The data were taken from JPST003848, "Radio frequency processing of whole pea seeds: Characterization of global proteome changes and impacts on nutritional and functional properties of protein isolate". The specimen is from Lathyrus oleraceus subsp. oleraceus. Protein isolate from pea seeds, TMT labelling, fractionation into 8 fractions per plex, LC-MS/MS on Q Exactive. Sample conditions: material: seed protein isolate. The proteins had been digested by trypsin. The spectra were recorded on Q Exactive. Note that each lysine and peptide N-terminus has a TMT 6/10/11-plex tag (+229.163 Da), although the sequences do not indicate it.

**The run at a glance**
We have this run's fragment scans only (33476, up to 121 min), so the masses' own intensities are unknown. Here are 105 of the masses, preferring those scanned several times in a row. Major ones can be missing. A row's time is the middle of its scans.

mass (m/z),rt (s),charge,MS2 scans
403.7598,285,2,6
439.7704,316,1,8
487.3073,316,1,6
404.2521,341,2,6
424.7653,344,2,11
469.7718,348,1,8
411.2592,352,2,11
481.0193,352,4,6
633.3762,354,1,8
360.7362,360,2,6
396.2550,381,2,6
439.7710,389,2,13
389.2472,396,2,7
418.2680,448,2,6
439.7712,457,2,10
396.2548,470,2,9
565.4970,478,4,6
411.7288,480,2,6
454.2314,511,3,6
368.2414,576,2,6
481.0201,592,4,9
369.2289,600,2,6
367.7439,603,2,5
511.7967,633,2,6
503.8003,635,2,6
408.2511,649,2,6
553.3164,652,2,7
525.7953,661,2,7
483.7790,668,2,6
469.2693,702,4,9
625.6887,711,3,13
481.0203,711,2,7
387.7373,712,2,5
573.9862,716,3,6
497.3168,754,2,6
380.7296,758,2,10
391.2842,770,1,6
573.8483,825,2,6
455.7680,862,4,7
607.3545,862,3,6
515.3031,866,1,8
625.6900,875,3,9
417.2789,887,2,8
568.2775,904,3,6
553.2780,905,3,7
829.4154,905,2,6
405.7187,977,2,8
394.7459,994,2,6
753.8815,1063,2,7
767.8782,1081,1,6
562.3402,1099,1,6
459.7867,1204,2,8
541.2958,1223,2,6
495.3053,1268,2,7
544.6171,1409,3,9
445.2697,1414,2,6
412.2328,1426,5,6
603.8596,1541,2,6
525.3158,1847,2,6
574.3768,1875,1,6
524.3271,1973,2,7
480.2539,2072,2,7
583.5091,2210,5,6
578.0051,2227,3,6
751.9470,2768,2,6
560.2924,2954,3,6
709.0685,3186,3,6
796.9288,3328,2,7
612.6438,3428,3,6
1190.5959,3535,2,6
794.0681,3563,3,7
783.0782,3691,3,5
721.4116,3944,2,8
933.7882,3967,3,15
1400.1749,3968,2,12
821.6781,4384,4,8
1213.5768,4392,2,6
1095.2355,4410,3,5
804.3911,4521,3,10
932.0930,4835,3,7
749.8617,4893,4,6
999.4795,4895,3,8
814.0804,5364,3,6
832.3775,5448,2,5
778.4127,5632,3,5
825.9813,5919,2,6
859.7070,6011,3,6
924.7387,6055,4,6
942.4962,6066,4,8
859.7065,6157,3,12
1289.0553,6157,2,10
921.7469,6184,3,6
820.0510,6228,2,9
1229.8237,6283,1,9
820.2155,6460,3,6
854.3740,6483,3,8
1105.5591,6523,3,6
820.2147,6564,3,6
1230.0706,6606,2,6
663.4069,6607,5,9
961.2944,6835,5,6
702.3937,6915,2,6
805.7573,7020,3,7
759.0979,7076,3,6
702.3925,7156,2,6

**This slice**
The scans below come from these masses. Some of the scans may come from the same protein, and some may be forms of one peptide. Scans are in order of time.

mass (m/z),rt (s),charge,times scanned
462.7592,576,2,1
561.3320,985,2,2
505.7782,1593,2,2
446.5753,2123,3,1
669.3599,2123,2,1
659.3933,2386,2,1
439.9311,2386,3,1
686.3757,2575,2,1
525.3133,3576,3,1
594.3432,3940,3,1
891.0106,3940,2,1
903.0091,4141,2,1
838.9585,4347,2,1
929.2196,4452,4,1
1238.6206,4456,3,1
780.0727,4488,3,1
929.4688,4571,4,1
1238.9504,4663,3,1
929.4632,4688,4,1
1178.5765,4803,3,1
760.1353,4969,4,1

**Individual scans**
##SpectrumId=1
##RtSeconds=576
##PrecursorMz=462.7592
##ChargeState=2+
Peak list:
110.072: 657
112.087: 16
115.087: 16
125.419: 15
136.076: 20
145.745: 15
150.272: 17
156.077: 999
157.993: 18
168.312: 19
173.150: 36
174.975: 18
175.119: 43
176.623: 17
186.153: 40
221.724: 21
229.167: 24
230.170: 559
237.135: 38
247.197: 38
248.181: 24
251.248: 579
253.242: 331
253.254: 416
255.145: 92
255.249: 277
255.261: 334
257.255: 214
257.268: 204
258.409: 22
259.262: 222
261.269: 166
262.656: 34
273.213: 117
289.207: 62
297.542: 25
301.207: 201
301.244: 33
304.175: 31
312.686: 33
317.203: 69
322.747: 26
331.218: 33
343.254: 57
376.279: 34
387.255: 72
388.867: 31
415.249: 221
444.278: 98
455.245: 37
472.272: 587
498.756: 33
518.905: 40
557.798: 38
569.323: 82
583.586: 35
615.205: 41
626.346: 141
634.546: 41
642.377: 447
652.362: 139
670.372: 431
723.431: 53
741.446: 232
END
Fragment assignments:
mz,ion
156.077,y1 +H
255.145,y2 +V
301.207,b1 +A
415.249,b2 +N
472.272,b3 +G
569.323,b4 +P
670.372,b5 +T
237.135,y2-H2O
455.245,b3-NH3
652.362,b5-H2O
273.213,a1
387.255,a2
444.278,a3
642.377,a5
110.072,imm H
230.170,cleaved tag
Match: ANGPTVH
Est. probability: 0.98
Also possible: none
Protein: Aldehyde dehydrogenase family 7 member A1 (P25795)

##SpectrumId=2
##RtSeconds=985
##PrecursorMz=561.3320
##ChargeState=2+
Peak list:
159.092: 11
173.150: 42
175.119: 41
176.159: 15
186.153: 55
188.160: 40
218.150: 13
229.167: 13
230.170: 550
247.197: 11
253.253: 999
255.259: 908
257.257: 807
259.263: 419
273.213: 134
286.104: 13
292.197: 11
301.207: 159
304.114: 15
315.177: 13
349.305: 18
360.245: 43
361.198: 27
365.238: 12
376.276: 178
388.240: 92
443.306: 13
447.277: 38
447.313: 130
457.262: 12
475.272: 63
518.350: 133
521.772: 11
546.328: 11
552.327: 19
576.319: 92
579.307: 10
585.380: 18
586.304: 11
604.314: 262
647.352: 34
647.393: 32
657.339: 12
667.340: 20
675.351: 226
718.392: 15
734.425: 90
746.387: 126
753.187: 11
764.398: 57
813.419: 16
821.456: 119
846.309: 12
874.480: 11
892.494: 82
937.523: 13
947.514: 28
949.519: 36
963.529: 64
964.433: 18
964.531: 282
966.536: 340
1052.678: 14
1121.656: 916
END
Fragment assignments:
mz,ion
376.276,y1 +K
447.313,y2 +A
518.350,y3 +A
647.393,y4 +E
734.425,y5 +S
821.456,y6 +S
301.207,b1 +A
388.240,b2 +S
475.272,b3 +S
604.314,b4 +E
675.351,b5 +A
746.387,b6 +A
457.262,b3-H2O
586.304,b4-H2O
657.339,b5-H2O
273.213,a1
360.245,a2
447.277,a3
576.319,a4
647.352,a5
718.392,a6
552.327,precursor-H2O^2+
1121.656,precursor
286.104,int SSE-H2O
304.114,int SSE
230.170,cleaved tag
Match: ASSEAAK
Est. probability: 0.99
Also possible: none
Protein: Aldehyde dehydrogenase family 7 member A1 (P25795)

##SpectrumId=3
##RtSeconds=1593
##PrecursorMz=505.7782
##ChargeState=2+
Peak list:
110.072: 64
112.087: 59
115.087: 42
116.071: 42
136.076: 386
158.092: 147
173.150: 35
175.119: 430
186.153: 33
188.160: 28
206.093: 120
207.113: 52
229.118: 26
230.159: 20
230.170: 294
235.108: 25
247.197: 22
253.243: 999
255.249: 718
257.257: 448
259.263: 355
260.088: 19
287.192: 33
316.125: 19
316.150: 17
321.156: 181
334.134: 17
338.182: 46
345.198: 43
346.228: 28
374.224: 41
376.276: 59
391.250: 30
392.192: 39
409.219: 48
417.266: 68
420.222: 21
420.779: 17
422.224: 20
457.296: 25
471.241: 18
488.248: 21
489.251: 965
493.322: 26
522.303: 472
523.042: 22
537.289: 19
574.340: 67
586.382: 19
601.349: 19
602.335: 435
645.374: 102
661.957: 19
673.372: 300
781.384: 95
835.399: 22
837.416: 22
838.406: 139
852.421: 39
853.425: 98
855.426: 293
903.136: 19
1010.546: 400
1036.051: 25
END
Fragment assignments:
mz,ion
175.119,y1 +R
338.182,y2 +Y
409.219,y3 +A
522.303,y4 +L
287.192,b1 +G
374.224,b2 +S
489.251,b3 +D
602.335,b4 +L
673.372,b5 +A
158.092,y1-NH3
321.156,y2-NH3
392.192,y3-NH3
471.241,b3-H2O
346.228,a2
574.340,a4
645.374,a5
1010.546,precursor
207.113,int AY-CO
229.118,int DL
235.108,int AY
316.150,int SDL
112.087,imm R-NH3
136.076,imm Y
230.170,cleaved tag
Match: GSDLAYR
Est. probability: 0.99
Also possible: none
Protein: Chaperone protein ClpB1 (KIW84_041651, A0A9D4XAN9)

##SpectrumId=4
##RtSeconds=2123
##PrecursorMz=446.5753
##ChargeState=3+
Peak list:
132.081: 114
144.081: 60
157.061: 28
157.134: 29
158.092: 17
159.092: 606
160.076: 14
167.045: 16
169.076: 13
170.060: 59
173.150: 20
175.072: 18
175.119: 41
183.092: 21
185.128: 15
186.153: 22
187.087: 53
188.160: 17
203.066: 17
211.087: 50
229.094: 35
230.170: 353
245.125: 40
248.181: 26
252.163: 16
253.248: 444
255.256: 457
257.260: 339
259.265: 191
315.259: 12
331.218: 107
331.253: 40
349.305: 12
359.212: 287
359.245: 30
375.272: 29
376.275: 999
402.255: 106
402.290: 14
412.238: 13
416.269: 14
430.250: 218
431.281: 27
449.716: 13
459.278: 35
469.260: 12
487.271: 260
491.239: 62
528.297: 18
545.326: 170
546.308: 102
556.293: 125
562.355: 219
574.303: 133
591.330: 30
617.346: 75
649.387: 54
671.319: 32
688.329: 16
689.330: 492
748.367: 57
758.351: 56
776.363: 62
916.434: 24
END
Fragment assignments:
mz,ion
376.275,y1 +K
562.355,y2 +W
649.387,y3 +S
359.212,b1 +E
430.250,b2 +A
487.271,b3 +G
574.303,b4 +S
689.330,b5 +D
776.363,b6 +S
359.245,y1-NH3
545.326,y2-NH3
412.238,b2-H2O
469.260,b3-H2O
556.293,b4-H2O
671.319,b5-H2O
758.351,b6-H2O
331.218,a1
402.255,a2
459.278,a3
546.308,a4
748.367,a6
175.072,int SD-CO
203.066,int SD
159.092,imm W
230.170,cleaved tag
Match: EAGSDSWK
Est. probability: 0.99
Also possible: none
Protein: Aldehyde dehydrogenase family 7 member A1 (P25795)

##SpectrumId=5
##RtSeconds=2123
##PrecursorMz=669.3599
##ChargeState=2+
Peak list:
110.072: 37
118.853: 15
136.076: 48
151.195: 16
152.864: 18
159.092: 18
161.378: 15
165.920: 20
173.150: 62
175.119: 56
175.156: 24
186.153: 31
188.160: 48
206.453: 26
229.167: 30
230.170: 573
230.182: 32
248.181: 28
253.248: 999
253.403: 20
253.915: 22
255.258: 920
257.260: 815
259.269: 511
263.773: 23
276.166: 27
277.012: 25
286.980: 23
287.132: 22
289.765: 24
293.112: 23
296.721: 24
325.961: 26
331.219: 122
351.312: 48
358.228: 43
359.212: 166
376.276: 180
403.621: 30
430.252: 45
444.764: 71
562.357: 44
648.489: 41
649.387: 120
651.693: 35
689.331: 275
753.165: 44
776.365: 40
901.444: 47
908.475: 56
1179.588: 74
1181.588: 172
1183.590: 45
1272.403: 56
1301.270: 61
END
Same neutral mass as scan 4, at another charge and at about the same time. Shared peaks include that scan's b1, b2, b5, b6, y1, y2 and y3.
Fragment assignments:
mz,ion
376.276,y1 +K
562.357,y2 +W
649.387,y3 +S
908.475,y6 +GSD
359.212,b1 +E
430.252,b2 +A
689.331,b5 +GSD
776.365,b6 +S
331.219,a1
159.092,imm W
230.170,cleaved tag
Match: EAGSDSWK
Est. probability: 0.95
Also possible: none
Protein: Aldehyde dehydrogenase family 7 member A1 (P25795)

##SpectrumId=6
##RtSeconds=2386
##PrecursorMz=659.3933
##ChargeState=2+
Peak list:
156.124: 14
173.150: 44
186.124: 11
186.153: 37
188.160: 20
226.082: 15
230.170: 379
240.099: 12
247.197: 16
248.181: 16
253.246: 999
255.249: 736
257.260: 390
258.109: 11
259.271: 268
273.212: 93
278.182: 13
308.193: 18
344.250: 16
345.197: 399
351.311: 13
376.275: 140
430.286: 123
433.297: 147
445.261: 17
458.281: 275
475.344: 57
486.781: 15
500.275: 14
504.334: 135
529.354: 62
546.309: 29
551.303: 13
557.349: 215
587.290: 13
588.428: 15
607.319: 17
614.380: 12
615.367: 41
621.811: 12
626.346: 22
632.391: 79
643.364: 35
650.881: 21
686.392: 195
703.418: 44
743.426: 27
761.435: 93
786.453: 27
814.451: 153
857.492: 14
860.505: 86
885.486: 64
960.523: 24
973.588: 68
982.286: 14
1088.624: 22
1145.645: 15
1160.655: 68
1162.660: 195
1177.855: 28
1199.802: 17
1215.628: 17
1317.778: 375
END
Fragment assignments:
mz,ion
376.275,y1 +K
433.297,y2 +G
504.334,y3 +A
632.391,y4 +Q
761.435,y5 +E
860.505,y6 +V
973.588,y7 +L
345.197,b1 +D
458.281,b2 +L
557.349,b3 +V
686.392,b4 +E
814.451,b5 +Q
885.486,b6 +A
614.380,y4-H2O
615.367,y4-NH3
743.426,y5-H2O
430.286,a2
529.354,a3
786.453,a5
857.492,a6
650.881,precursor-NH3^2+
1317.778,precursor
230.170,cleaved tag
Match: DLVEQAGK
Est. probability: 0.99
Also possible: none
Protein: Chaperone protein ClpB1 (KIW84_041651, A0A9D4XAN9)

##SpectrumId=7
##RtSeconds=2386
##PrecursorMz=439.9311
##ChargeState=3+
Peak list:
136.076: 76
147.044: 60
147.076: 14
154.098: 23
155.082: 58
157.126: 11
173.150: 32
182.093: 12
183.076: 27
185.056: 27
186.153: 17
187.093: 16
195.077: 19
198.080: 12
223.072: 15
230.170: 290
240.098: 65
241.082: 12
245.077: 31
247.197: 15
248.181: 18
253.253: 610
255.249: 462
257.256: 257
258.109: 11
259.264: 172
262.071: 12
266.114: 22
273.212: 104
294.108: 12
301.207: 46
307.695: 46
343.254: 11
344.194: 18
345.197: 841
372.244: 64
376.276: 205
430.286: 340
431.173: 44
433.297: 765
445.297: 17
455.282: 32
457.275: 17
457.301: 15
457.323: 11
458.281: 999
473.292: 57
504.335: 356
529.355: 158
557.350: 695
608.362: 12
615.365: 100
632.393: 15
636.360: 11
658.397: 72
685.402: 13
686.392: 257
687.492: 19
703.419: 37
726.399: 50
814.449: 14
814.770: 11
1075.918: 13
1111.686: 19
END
Same neutral mass as scan 6, in a different charge state and at about the same time. Shared peaks include scan 6's b2, b3, b4, b5, y1, y2, y3 and y4.
Fragment assignments:
mz,ion
376.276,y1 +K
433.297,y2 +G
504.335,y3 +A
632.393,y4 +Q
345.197,b1 +D
458.281,b2 +L
557.350,b3 +V
686.392,b4 +E
814.449,b5 +Q
615.365,y4-NH3
430.286,a2
529.355,a3
658.397,a4
240.098,int EQ-H2O
258.109,int EQ
230.170,cleaved tag
Match: DLVEQAGK
Est. probability: 0.99
Also possible: none
Protein: Chaperone protein ClpB1 (KIW84_041651, A0A9D4XAN9)

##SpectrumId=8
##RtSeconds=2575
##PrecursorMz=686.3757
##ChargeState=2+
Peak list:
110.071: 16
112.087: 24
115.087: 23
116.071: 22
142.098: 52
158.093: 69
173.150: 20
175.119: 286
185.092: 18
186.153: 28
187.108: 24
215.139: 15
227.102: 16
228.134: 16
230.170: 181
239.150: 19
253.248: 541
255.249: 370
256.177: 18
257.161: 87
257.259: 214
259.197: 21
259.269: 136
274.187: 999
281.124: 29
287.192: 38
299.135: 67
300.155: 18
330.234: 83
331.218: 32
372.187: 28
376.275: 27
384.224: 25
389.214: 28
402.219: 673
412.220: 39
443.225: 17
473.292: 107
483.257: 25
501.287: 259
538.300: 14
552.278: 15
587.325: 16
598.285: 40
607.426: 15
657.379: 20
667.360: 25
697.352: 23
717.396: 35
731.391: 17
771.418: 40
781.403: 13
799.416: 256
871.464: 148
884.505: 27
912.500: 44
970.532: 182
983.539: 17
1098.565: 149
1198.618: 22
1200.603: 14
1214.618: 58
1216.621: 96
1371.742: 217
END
Fragment assignments:
mz,ion
175.119,y1 +R
274.187,y2 +V
389.214,y3 +D
871.464,y8
970.532,y9 +V
287.192,b1 +G
402.219,b2 +D
501.287,b3 +V
799.416,b6 +PSN
912.500,b7 +L
983.539,b8 +A
1098.565,b9 +D
158.093,y1-NH3
256.177,y2-H2O
257.161,y2-NH3
372.187,y3-NH3
443.225,y4-NH3
667.360,b5-H2O
781.403,b6-H2O
259.197,a1
473.292,a3
771.418,a6
884.505,a7
1371.742,precursor
185.092,int PS
228.134,int NL
281.124,int PSN-H2O
299.135,int PSN
300.155,int LAD
412.220,int PSNL
483.257,int PSNLA
598.285,int PSNLAD
112.087,imm R-NH3
230.170,cleaved tag
Match: GDVPSNLADVR
Est. probability: 0.99
Also possible: none
Protein: Chaperone protein ClpB1 (KIW84_041651, A0A9D4XAN9)

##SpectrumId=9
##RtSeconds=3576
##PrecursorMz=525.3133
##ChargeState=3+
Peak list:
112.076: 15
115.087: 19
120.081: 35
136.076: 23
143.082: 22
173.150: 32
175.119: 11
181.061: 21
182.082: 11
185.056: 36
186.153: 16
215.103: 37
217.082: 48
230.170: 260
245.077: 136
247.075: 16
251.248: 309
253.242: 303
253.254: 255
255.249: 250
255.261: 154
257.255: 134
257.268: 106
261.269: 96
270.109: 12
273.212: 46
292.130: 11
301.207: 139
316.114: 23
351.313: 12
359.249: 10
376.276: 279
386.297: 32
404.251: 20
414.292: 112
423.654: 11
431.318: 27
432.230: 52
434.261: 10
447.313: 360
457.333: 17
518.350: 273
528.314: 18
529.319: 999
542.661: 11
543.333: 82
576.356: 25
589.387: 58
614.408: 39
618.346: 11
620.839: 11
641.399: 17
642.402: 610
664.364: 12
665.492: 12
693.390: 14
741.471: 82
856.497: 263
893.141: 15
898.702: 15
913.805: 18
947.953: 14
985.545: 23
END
Fragment assignments:
mz,ion
376.276,y1 +K
447.313,y2 +A
518.350,y3 +A
589.387,y4 +A
301.207,b1 +A
414.292,b2 +I
529.319,b3 +D
642.402,b4 +L
741.471,b5 +V
856.497,b6 +D
985.545,b7 +E
359.249,y1-NH3
273.212,a1
386.297,a2
614.408,a4
115.087,int AA-CO
143.082,int AA
215.103,int VD
217.082,int DE-CO
245.077,int DE
316.114,int DEA
230.170,cleaved tag
Match: AIDLVDEAAAK
Est. probability: 0.99
Also possible: none
Protein: a variant or close relative of Chaperone protein ClpB1 (KIW84_041651, A0A9D4XAN9)

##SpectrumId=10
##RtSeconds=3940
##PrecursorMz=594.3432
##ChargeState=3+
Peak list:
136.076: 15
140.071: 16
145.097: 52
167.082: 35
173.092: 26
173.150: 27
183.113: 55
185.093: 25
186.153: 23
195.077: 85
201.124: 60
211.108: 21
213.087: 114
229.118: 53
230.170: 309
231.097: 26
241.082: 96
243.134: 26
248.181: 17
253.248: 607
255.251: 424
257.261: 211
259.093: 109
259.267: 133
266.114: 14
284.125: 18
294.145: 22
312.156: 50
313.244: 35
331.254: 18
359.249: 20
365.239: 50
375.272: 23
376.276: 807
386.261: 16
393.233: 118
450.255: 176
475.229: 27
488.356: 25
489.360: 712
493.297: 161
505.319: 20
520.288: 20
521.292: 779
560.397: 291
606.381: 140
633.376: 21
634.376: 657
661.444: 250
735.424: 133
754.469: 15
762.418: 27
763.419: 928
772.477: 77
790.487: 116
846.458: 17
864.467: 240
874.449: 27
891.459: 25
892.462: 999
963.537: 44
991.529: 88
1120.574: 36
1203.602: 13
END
Fragment assignments:
mz,ion
376.276,y1 +K
489.360,y2 +I
560.397,y3 +A
661.444,y4 +T
790.487,y5 +E
393.233,b1 +Y
450.255,b2 +G
521.292,b3 +A
634.376,b4 +I
763.419,b5 +E
892.462,b6 +E
991.529,b7 +V
1120.574,b8 +E
359.249,y1-NH3
772.477,y5-H2O
874.449,b6-H2O
1203.602,b9-H2O
365.239,a1
493.297,a3
606.381,a4
735.424,a5
864.467,a6
963.537,a7
145.097,int TA-CO
173.092,int TA
201.124,int EV-CO
211.108,int EV-H2O
213.087,int ET-H2O
229.118,int EV
231.097,int ET
241.082,int EE-H2O
243.134,int IE
259.093,int EE
136.076,imm Y
230.170,cleaved tag
Match: YGAIEEVETAIK
Est. probability: 0.99
Also possible: none
Protein: Chaperone protein ClpB1 (KIW84_041651, A0A9D4XAN9)

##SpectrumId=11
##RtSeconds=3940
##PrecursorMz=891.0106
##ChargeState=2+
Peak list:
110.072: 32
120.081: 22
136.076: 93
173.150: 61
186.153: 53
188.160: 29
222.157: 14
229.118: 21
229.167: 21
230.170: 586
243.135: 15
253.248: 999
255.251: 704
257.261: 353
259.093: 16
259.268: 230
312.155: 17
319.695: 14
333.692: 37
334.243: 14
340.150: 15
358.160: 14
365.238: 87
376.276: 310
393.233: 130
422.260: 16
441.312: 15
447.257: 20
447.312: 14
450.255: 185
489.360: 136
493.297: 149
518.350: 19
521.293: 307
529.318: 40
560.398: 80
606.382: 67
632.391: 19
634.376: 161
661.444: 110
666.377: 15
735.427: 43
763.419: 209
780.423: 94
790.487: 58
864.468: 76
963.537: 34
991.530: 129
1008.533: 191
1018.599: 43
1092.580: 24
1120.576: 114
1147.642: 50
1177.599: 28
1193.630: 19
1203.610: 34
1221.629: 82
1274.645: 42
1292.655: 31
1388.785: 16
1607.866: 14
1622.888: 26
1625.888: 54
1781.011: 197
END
The same neutral mass as scan 10, at another charge and at about the same time. Shared peaks include scan 10's b5, b7, b8, y1, y2, y3, y4 and y5.
Fragment assignments:
mz,ion
376.276,y1 +K
489.360,y2 +I
560.398,y3 +A
661.444,y4 +T
790.487,y5 +E
1018.599,y7 +EV
1147.642,y8 +E
1388.785,y11 +GAI
393.233,b1 +Y
450.255,b2 +G
521.293,b3 +A
634.376,b4 +I
763.419,b5 +E
991.530,b7 +EV
1120.576,b8 +E
1221.629,b9 +T
1292.655,b10 +A
1203.610,b9-H2O
1274.645,b10-H2O
365.238,a1
422.260,a2
493.297,a3
606.382,a4
735.427,a5
963.537,a7
1092.580,a8
1193.630,a9
1781.011,precursor
340.150,int EEV-H2O
358.160,int EEV
136.076,imm Y
230.170,cleaved tag
Match: YGAIEEVETAIK
Est. probability: 0.99
Also possible: none
Protein: Chaperone protein ClpB1 (KIW84_041651, A0A9D4XAN9)

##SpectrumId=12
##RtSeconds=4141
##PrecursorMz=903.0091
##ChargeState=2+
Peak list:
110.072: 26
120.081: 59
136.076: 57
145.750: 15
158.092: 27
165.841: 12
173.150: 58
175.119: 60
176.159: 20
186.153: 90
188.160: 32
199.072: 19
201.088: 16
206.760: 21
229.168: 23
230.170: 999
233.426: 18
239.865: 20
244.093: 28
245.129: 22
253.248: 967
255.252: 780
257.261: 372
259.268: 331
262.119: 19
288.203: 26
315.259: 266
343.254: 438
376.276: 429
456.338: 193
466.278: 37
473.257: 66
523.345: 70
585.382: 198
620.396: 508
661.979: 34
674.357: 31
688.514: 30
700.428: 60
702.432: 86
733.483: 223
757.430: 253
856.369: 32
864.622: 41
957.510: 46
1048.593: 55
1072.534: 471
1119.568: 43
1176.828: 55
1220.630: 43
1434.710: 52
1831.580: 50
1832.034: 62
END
Fragment assignments:
mz,ion
376.276,y1 +K
523.345,y2 +F
620.396,y3 +P
733.483,y4 +L
1048.593,y7 +AED
1220.630,y9 +GD
343.254,b1 +I
456.338,b2 +I
585.382,b3 +E
757.430,b5 +GD
957.510,b7 +AE
1072.534,b8 +D
315.259,a1
201.088,int AE
244.093,int GDA
245.129,int PF
120.081,imm F
230.170,cleaved tag
Match: IIEGDAEDLPFK
Est. probability: 0.99
Also possible: none
Protein: MPBQ/MBSQ family SAM-binding methyltransferase profile domain-containing protein (KIW84_061622, A0A9D4W4Q2)

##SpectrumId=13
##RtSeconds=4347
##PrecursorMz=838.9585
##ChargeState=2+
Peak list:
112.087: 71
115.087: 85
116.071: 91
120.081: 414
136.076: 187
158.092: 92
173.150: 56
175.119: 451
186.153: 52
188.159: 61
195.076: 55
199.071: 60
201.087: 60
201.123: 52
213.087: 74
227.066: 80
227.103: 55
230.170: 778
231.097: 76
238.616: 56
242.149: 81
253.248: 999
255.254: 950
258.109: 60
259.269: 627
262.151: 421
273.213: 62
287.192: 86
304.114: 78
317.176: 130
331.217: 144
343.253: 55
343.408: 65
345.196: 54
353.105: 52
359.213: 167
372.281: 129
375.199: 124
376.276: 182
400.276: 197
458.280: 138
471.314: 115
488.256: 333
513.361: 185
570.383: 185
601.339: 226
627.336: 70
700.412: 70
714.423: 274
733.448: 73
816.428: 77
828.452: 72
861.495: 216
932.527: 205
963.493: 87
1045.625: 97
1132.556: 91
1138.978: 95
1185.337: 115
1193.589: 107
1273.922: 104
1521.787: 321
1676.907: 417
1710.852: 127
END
Fragment assignments:
mz,ion
175.119,y1 +R
375.199,y3 +AE
816.428,y7
963.493,y8 +F
359.213,b1 +E
488.256,b2 +E
601.339,b3 +L
714.423,b4 +L
861.495,b5 +F
932.527,b6 +A
158.092,y1-NH3
331.217,a1
1676.907,precursor
112.087,imm R-NH3
120.081,imm F
230.170,cleaved tag
Match: EELLFALQEAER
Est. probability: 0.99
Also possible: none
Protein: a variant or close relative of Chaperone protein ClpB1 (KIW84_041651, A0A9D4XAN9)

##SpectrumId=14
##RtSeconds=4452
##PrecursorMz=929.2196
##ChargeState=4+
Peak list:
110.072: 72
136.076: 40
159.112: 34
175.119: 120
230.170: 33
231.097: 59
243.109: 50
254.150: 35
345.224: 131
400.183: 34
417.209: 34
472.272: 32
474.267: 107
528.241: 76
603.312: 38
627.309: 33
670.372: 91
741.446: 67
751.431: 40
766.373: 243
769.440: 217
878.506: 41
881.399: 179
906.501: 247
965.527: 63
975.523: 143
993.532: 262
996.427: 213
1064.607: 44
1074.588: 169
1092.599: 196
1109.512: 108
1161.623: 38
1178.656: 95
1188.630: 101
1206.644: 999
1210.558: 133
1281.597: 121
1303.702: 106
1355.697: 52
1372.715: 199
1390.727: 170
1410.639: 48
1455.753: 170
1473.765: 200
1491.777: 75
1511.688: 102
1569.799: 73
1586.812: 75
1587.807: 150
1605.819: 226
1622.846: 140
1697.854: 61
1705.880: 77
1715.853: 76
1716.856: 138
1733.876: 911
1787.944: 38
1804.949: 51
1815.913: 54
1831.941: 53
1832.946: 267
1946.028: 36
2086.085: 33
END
Fragment assignments:
mz,ion
175.119,y1 +R
345.224,y3 +GL
474.267,y4 +E
603.312,y5 +E
766.373,y6 +Y
881.399,y7 +D
996.427,y8 +D
1109.512,y9 +L
1210.558,y10 +T
1281.597,y11 +A
1410.639,y12 +E
1511.688,y13 +T
472.272,b3 +ANG
670.372,b5 +PT
769.440,b6 +V
906.501,b7 +H
993.532,b8 +S
1092.599,b9 +V
1206.644,b10 +N
1303.702,b11 +P
1390.727,b12 +S
1491.777,b13 +T
1605.819,b14 +N
1733.876,b15 +Q
1832.946,b16 +V
1946.028,b17 +I
751.431,b6-H2O
975.523,b8-H2O
1074.588,b9-H2O
1188.630,b10-H2O
1372.715,b12-H2O
1473.765,b13-H2O
1587.807,b14-H2O
1715.853,b15-H2O
1716.856,b15-NH3
1815.913,b16-NH3
2086.085,b19-H2O
741.446,a6
878.506,a7
1064.607,a9
1178.656,a10
1705.880,a15
1804.949,a16
231.097,int TE
243.109,int NQ
400.183,int NPST
528.241,int PSTNQ
627.309,int PSTNQV
110.072,imm H
136.076,imm Y
230.170,cleaved tag
Match: ANGPTVHSVNPSTNQVIASVTEATLDDYEEGLR
Est. probability: 0.99
Also possible: none
Protein: Aldehyde dehydrogenase family 7 member A1 (P25795)

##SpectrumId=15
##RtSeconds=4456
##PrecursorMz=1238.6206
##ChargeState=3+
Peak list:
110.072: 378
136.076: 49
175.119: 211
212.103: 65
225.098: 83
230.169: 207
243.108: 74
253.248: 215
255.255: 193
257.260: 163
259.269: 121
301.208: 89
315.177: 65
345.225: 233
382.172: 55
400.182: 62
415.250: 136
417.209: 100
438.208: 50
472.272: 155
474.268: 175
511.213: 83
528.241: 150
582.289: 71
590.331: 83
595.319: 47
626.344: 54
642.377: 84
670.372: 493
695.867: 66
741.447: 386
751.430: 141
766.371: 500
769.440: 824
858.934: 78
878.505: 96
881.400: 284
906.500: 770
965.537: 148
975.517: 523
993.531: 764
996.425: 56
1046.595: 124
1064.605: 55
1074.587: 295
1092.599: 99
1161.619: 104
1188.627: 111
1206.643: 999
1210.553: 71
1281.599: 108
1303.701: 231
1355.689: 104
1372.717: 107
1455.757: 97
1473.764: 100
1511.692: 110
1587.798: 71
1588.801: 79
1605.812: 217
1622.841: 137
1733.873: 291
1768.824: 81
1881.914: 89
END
The same neutral mass as scan 14, at another charge and at about the same time. The peaks in common include that scan's y3, y4, y6, y7, y8, y10, y11 and y13.
Fragment assignments:
mz,ion
175.119,y1 +R
345.225,y3 +GL
474.268,y4 +E
766.371,y6 +YE
881.400,y7 +D
996.425,y8 +D
1210.553,y10 +TL
1281.599,y11 +A
1511.692,y13 +TE
1768.824,y16 +ASV
1881.914,y17 +I
301.208,b1 +A
415.250,b2 +N
472.272,b3 +G
670.372,b5 +PT
769.440,b6 +V
906.500,b7 +H
993.531,b8 +S
1092.599,b9 +V
1206.643,b10 +N
1303.701,b11 +P
695.867,b12^2+ +S
1605.812,b14 +TN
1733.873,b15 +Q
751.430,b6-H2O
975.517,b8-H2O
1074.587,b9-H2O
1188.627,b10-H2O
1372.717,b12-H2O
1473.764,b13-H2O
1587.798,b14-H2O
1588.801,b14-NH3
858.934,b15-NH3^2+
642.377,a5
741.447,a6
878.505,a7
965.537,a8
1064.605,a9
212.103,int NP
225.098,int HS
243.108,int NQ
400.182,int NPST
438.208,int HSVN
528.241,int PSTNQ
110.072,imm H
136.076,imm Y
230.169,cleaved tag
Match: ANGPTVHSVNPSTNQVIASVTEATLDDYEEGLR
Est. probability: 0.99
Also possible: none
Protein: Aldehyde dehydrogenase family 7 member A1 (P25795)

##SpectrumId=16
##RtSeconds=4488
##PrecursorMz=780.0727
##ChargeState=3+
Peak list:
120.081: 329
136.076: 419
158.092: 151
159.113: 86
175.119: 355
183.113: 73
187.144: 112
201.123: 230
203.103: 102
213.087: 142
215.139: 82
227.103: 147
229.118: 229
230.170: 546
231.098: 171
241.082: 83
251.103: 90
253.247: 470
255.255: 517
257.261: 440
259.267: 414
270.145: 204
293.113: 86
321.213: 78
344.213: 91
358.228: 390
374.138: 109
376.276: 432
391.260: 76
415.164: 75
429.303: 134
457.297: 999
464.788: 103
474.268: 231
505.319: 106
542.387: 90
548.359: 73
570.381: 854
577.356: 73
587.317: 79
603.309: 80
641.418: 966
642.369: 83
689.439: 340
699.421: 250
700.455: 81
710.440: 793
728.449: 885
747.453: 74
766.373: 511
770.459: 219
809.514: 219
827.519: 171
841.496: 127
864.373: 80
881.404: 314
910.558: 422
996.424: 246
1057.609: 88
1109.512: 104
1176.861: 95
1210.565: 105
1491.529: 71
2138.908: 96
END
Compared with scan 15, the neutral mass is about 1375.64 Da lighter. Shared peaks include that scan's y1, y4, y6, y7, y8 and y10. Shifted by that mass: that scan's b15 to 358.228 (b1 here).
Fragment assignments:
mz,ion
175.119,y1 +R
474.268,y4 +EGL
603.309,y5 +E
766.373,y6 +Y
881.404,y7 +D
996.424,y8 +D
1109.512,y9 +L
1210.565,y10 +T
358.228,b1 +Q
457.297,b2 +V
570.381,b3 +I
641.418,b4 +A
728.449,b5 +S
827.519,b6 +V
1057.609,b8 +TE
158.092,y1-NH3
864.373,y7-NH3
710.440,b5-H2O
809.514,b6-H2O
910.558,b7-H2O
429.303,a2
542.387,a3
700.455,a5
183.113,int VT-H2O
187.144,int TL-CO
201.123,int VT
203.103,int TE-CO
213.087,int TE-H2O
215.139,int TL
229.118,int LD
231.098,int TE
293.113,int YE
136.076,imm Y
230.170,cleaved tag
Match: QVIASVTEATLDDYEEGLR
Est. probability: 0.99
Also possible: none
Protein: Aldehyde dehydrogenase family 7 member A1 (P25795)

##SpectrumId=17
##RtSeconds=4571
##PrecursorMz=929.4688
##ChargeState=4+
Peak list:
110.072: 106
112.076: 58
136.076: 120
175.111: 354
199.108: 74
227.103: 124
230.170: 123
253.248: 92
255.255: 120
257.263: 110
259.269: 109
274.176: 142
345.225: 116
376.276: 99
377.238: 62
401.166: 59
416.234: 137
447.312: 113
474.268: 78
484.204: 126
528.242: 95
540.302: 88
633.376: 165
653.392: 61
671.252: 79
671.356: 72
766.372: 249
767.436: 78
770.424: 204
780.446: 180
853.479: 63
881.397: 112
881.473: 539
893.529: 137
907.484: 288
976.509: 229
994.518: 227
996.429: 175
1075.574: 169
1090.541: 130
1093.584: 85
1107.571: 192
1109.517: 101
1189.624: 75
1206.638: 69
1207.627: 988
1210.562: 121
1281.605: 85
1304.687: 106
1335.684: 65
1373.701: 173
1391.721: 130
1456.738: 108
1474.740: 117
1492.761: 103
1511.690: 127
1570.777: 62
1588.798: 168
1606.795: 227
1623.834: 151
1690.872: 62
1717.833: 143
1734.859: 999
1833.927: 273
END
Compared with scan 14, this peptide measures about 1.00 Da heavier. Shared peaks include scan 14's y4, y6, y7, y8, y9, y10, y11 and y13. Moved by the same mass: that scan's b5 to 671.356, b6 to 770.424, b7 to 907.484, b8 to 994.518, b9 to 1093.584.
Fragment assignments:
mz,ion
345.225,y3 +GLR
474.268,y4 +E
766.372,y6 +YE
881.397,y7 +D
996.429,y8 +D
1109.517,y9 +L
1210.562,y10 +T
1281.605,y11 +A
1511.690,y13 +TE
416.234,b2 +AN(+0.98)
671.356,b5 +GPT
770.424,b6 +V
907.484,b7 +H
994.518,b8 +S
1093.584,b9 +V
1207.627,b10 +N
1304.687,b11 +P
1391.721,b12 +S
1492.761,b13 +T
1606.795,b14 +N
1734.859,b15 +Q
1833.927,b16 +V
976.509,b8-H2O
1075.574,b9-H2O
1189.624,b10-H2O
1373.701,b12-H2O
1474.740,b13-H2O
1588.798,b14-H2O
1717.833,b15-NH3
199.108,int PT
528.242,int PSTNQ
110.072,imm H
136.076,imm Y
230.170,cleaved tag
Match: AN(+0.98)GPTVHSVNPSTNQVIASVTEATLDDYEEGLR
Est. probability: 0.98
Also possible: none
Protein: Aldehyde dehydrogenase family 7 member A1 (P25795)

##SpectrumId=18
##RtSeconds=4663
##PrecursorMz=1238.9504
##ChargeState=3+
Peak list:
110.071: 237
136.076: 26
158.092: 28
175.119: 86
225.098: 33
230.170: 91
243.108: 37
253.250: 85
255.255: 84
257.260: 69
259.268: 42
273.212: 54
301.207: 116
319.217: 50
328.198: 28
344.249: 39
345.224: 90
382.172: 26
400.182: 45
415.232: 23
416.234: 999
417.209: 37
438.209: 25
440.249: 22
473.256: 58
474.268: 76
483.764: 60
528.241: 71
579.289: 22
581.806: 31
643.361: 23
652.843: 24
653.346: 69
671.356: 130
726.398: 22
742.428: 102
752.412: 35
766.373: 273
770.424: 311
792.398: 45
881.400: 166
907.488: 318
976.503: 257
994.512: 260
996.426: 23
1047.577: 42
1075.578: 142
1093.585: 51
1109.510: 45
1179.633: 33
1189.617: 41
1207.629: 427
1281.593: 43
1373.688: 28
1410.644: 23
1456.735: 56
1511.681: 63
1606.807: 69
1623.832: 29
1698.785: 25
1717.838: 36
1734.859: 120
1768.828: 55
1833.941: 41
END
Same neutral mass as scan 17, at another charge, but 2 min later. Recurring here: that scan's y3, y4, y6, y7, y8, y9, y11 and y13.
Fragment assignments:
mz,ion
175.119,y1 +R
345.224,y3 +GL
474.268,y4 +E
766.373,y6 +YE
881.400,y7 +D
996.426,y8 +D
1109.510,y9 +L
1281.593,y11 +AT
1410.644,y12 +E
1511.681,y13 +T
1768.828,y16 +ASV
301.207,b1 +A
416.234,b2 +N(+0.98)
473.256,b3 +G
671.356,b5 +PT
770.424,b6 +V
907.488,b7 +H
994.512,b8 +S
1093.585,b9 +V
1207.629,b10 +N
652.843,b11^2+ +P
1606.807,b14 +STN
1734.859,b15 +Q
1833.941,b16 +V
158.092,y1-NH3
328.198,y3-NH3
653.346,b5-H2O
752.412,b6-H2O
976.503,b8-H2O
1075.578,b9-H2O
1189.617,b10-H2O
1717.838,b15-NH3
273.212,a1
643.361,a5
742.428,a6
1179.633,a10
225.098,int HS
243.108,int NQ
400.182,int NPST
438.209,int HSVN
528.241,int PSTNQ
110.071,imm H
136.076,imm Y
230.170,cleaved tag
Match: AN(+0.98)GPTVHSVNPSTNQVIASVTEATLDDYEEGLR
Est. probability: 0.99
Also possible: none
Protein: Aldehyde dehydrogenase family 7 member A1 (P25795)

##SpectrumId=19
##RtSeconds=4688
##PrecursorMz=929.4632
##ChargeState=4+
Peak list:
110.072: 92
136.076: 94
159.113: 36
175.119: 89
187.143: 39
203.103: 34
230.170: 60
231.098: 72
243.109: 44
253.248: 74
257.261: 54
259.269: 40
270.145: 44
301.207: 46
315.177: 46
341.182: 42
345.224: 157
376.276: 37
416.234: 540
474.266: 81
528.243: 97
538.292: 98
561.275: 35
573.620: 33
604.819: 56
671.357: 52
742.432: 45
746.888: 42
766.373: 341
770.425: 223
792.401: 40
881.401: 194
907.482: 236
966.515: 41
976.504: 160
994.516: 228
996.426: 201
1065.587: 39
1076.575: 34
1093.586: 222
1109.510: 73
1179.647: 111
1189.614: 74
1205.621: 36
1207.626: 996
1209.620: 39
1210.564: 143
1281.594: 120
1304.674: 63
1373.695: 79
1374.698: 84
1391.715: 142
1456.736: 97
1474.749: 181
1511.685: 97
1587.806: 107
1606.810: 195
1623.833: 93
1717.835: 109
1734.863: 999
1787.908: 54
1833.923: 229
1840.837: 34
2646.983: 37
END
The same neutral mass as scan 18, at another charge and at about the same time. Shared peaks include that scan's y3, y4, y6, y7, y8, y9, y11 and y13.
Fragment assignments:
mz,ion
175.119,y1 +R
345.224,y3 +GL
474.266,y4 +E
766.373,y6 +YE
881.401,y7 +D
996.426,y8 +D
1109.510,y9 +L
1210.564,y10 +T
1281.594,y11 +A
1511.685,y13 +TE
301.207,b1 +A
416.234,b2 +N(+0.98)
671.357,b5 +GPT
770.425,b6 +V
907.482,b7 +H
994.516,b8 +S
1093.586,b9 +V
1207.626,b10 +N
1304.674,b11 +P
1391.715,b12 +S
746.888,b13^2+ +T
1606.810,b14 +N
1734.863,b15 +Q
1833.923,b16 +V
976.504,b8-H2O
538.292,b9-H2O^2+
1189.614,b10-H2O
1373.695,b12-H2O
1474.749,b13-H2O
1717.835,b15-NH3
742.432,a6
966.515,a8
1065.587,a9
203.103,int TE-CO
231.098,int TE
243.109,int NQ
528.243,int PSTNQ
110.072,imm H
136.076,imm Y
230.170,cleaved tag
1374.698,b12-H2O 13C
Match: AN(+0.98)GPTVHSVNPSTNQVIASVTEATLDDYEEGLR
Est. probability: 0.99
Also possible: none
Protein: Aldehyde dehydrogenase family 7 member A1 (P25795)

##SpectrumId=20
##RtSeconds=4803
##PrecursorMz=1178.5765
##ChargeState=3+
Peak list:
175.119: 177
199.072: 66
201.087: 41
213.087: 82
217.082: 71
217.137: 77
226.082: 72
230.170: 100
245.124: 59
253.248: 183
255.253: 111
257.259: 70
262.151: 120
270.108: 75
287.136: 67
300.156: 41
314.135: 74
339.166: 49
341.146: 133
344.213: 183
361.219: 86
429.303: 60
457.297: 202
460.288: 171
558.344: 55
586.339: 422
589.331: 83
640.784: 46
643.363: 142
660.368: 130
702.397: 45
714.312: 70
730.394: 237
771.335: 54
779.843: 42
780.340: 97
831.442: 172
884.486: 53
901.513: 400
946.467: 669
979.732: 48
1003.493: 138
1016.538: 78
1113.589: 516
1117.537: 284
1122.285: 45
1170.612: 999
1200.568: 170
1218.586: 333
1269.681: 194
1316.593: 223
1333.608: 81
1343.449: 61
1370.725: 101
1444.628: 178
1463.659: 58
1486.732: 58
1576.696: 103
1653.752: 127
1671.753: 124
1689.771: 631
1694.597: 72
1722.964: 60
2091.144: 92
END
Fragment assignments:
mz,ion
175.119,y1 +R
262.151,y2 +S
361.219,y3 +V
460.288,y4 +V
589.331,y5 +E
660.368,y6 +A
901.513,y8 +QI
1016.538,y9 +D
1113.589,y10 +P
1170.612,y11 +G
1269.681,y12 +V
1370.725,y13 +T
344.213,b1 +N
457.297,b2 +L
586.339,b3 +E
643.363,b4 +G
730.394,b5 +S
831.442,b6 +T
946.467,b7 +D
1003.493,b8 +G
1117.537,b9 +N
1218.586,b10 +T
1333.608,b11 +D
1576.696,b13 +EN
1689.771,b14 +L
245.124,y2-NH3
884.486,y8-NH3
1200.568,b10-H2O
1316.593,b11-NH3
1444.628,b12-H2O
1671.753,b14-H2O
429.303,a2
558.344,a3
702.397,a5
199.072,int TD-H2O
201.087,int AE
213.087,int PD
217.082,int TD
270.108,int GPD
300.156,int LEG
341.146,int PDQ
230.170,cleaved tag
Match: NLEGSTDGNTDENLMLTETVGPDQIAEVVSR
Est. probability: 0.99
Also possible: none
Protein: Chaperone protein ClpB1 (KIW84_041651, A0A9D4XAN9)

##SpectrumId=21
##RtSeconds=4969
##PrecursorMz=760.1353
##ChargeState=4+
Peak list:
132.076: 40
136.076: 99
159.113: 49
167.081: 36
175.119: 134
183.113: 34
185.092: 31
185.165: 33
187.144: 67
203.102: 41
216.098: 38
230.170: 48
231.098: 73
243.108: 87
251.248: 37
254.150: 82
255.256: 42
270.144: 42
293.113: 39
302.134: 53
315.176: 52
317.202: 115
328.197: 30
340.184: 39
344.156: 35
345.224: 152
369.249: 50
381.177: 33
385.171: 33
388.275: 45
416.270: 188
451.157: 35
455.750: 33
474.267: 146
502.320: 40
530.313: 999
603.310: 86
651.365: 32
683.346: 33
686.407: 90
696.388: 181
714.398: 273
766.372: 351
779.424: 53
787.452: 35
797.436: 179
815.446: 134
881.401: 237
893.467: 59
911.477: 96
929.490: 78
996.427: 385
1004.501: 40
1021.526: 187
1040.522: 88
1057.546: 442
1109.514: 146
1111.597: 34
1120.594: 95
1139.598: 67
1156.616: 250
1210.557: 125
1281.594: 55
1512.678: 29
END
Compared with scan 15, this peptide measures about 676.33 Da lighter. Shared peaks include that scan's y1, y3, y4, y6, y7, y8, y10 and y11. Shifted by that mass: scan 15's b8 to 317.202 (b1 here), b9 to 416.270 (b2 here), b10 to 530.313 (b3 here), b14 to 929.490 (b7 here), b15 to 1057.546 (b8 here).
Fragment assignments:
mz,ion
175.119,y1 +R
345.224,y3 +GL
474.267,y4 +E
603.310,y5 +E
766.372,y6 +Y
881.401,y7 +D
996.427,y8 +D
1109.514,y9 +L
1210.557,y10 +T
1281.594,y11 +A
317.202,b1 +S
416.270,b2 +V
530.313,b3 +N
714.398,b5 +PS
815.446,b6 +T
929.490,b7 +N
1057.546,b8 +Q
1156.616,b9 +V
328.197,y3-NH3
696.388,b5-H2O
797.436,b6-H2O
911.477,b7-H2O
1040.522,b8-NH3
1139.598,b9-NH3
388.275,a2
502.320,a3
686.407,a5
787.452,a6
167.081,int PS-H2O
185.092,int PS
203.102,int TE-CO
216.098,int TN
231.098,int TE
243.108,int NQ
293.113,int YE
302.134,int TEA
344.156,int TNQ
136.076,imm Y
230.170,cleaved tag
Match: SVNPSTNQVIASVTEATLDDYEEGLR
Est. probability: 0.99
Also possible: none
Protein: Aldehyde dehydrogenase family 7 member A1 (P25795)

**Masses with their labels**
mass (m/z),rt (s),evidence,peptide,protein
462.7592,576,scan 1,ANGPTVH,Aldehyde dehydrogenase family 7 member A1 (P25795)
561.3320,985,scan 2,ASSEAAK,Aldehyde dehydrogenase family 7 member A1 (P25795)
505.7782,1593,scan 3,GSDLAYR,Chaperone protein ClpB1 (A0A9D4XAN9)
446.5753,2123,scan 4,EAGSDSWK,Aldehyde dehydrogenase family 7 member A1 (P25795)
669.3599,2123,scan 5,EAGSDSWK,Aldehyde dehydrogenase family 7 member A1 (P25795)
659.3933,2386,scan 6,DLVEQAGK,Chaperone protein ClpB1 (A0A9D4XAN9)
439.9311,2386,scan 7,DLVEQAGK,Chaperone protein ClpB1 (A0A9D4XAN9)
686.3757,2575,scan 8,GDVPSNLADVR,Chaperone protein ClpB1 (A0A9D4XAN9)
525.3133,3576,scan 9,AIDLVDEAAAK,a variant or close relative of Chaperone protein ClpB1 (A0A9D4XAN9)
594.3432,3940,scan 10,YGAIEEVETAIK,Chaperone protein ClpB1 (A0A9D4XAN9)
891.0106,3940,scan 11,YGAIEEVETAIK,Chaperone protein ClpB1 (A0A9D4XAN9)
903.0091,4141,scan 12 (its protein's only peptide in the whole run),IIEGDAEDLPFK,MPBQ/MBSQ family SAM-binding methyltransferase profile domain-containing protein (A0A9D4W4Q2) (rests on one peptide)
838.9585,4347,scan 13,EELLFALQEAER,a variant or close relative of Chaperone protein ClpB1 (A0A9D4XAN9)
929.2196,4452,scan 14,ANGPTVHSVNPSTNQVIASVTEATLDDYEEGLR,Aldehyde dehydrogenase family 7 member A1 (P25795)
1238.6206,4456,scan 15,ANGPTVHSVNPSTNQVIASVTEATLDDYEEGLR,Aldehyde dehydrogenase family 7 member A1 (P25795)
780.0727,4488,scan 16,QVIASVTEATLDDYEEGLR,Aldehyde dehydrogenase family 7 member A1 (P25795)
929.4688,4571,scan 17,AN(+0.98)GPTVHSVNPSTNQVIASVTEATLDDYEEGLR,Aldehyde dehydrogenase family 7 member A1 (P25795)
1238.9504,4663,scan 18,AN(+0.98)GPTVHSVNPSTNQVIASVTEATLDDYEEGLR,Aldehyde dehydrogenase family 7 member A1 (P25795)
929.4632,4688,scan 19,AN(+0.98)GPTVHSVNPSTNQVIASVTEATLDDYEEGLR,Aldehyde dehydrogenase family 7 member A1 (P25795)
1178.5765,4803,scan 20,NLEGSTDGNTDENLMLTETVGPDQIAEVVSR,Chaperone protein ClpB1 (A0A9D4XAN9)
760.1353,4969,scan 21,SVNPSTNQVIASVTEATLDDYEEGLR,Aldehyde dehydrogenase family 7 member A1 (P25795)

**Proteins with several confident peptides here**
- Scans 1, 2, 4, 5, 14, 15, 16, 17, 18, 19 and 21: 6 peptides of Aldehyde dehydrogenase family 7 member A1 (P25795). These scans cover residues 31-70 and 476-483 of its 508 residues.
- Scans 3, 6, 7, 8, 9, 10, 11, 13 and 20: 7 peptides of Chaperone protein ClpB1 (KIW84_041651, A0A9D4XAN9) or of its close relatives.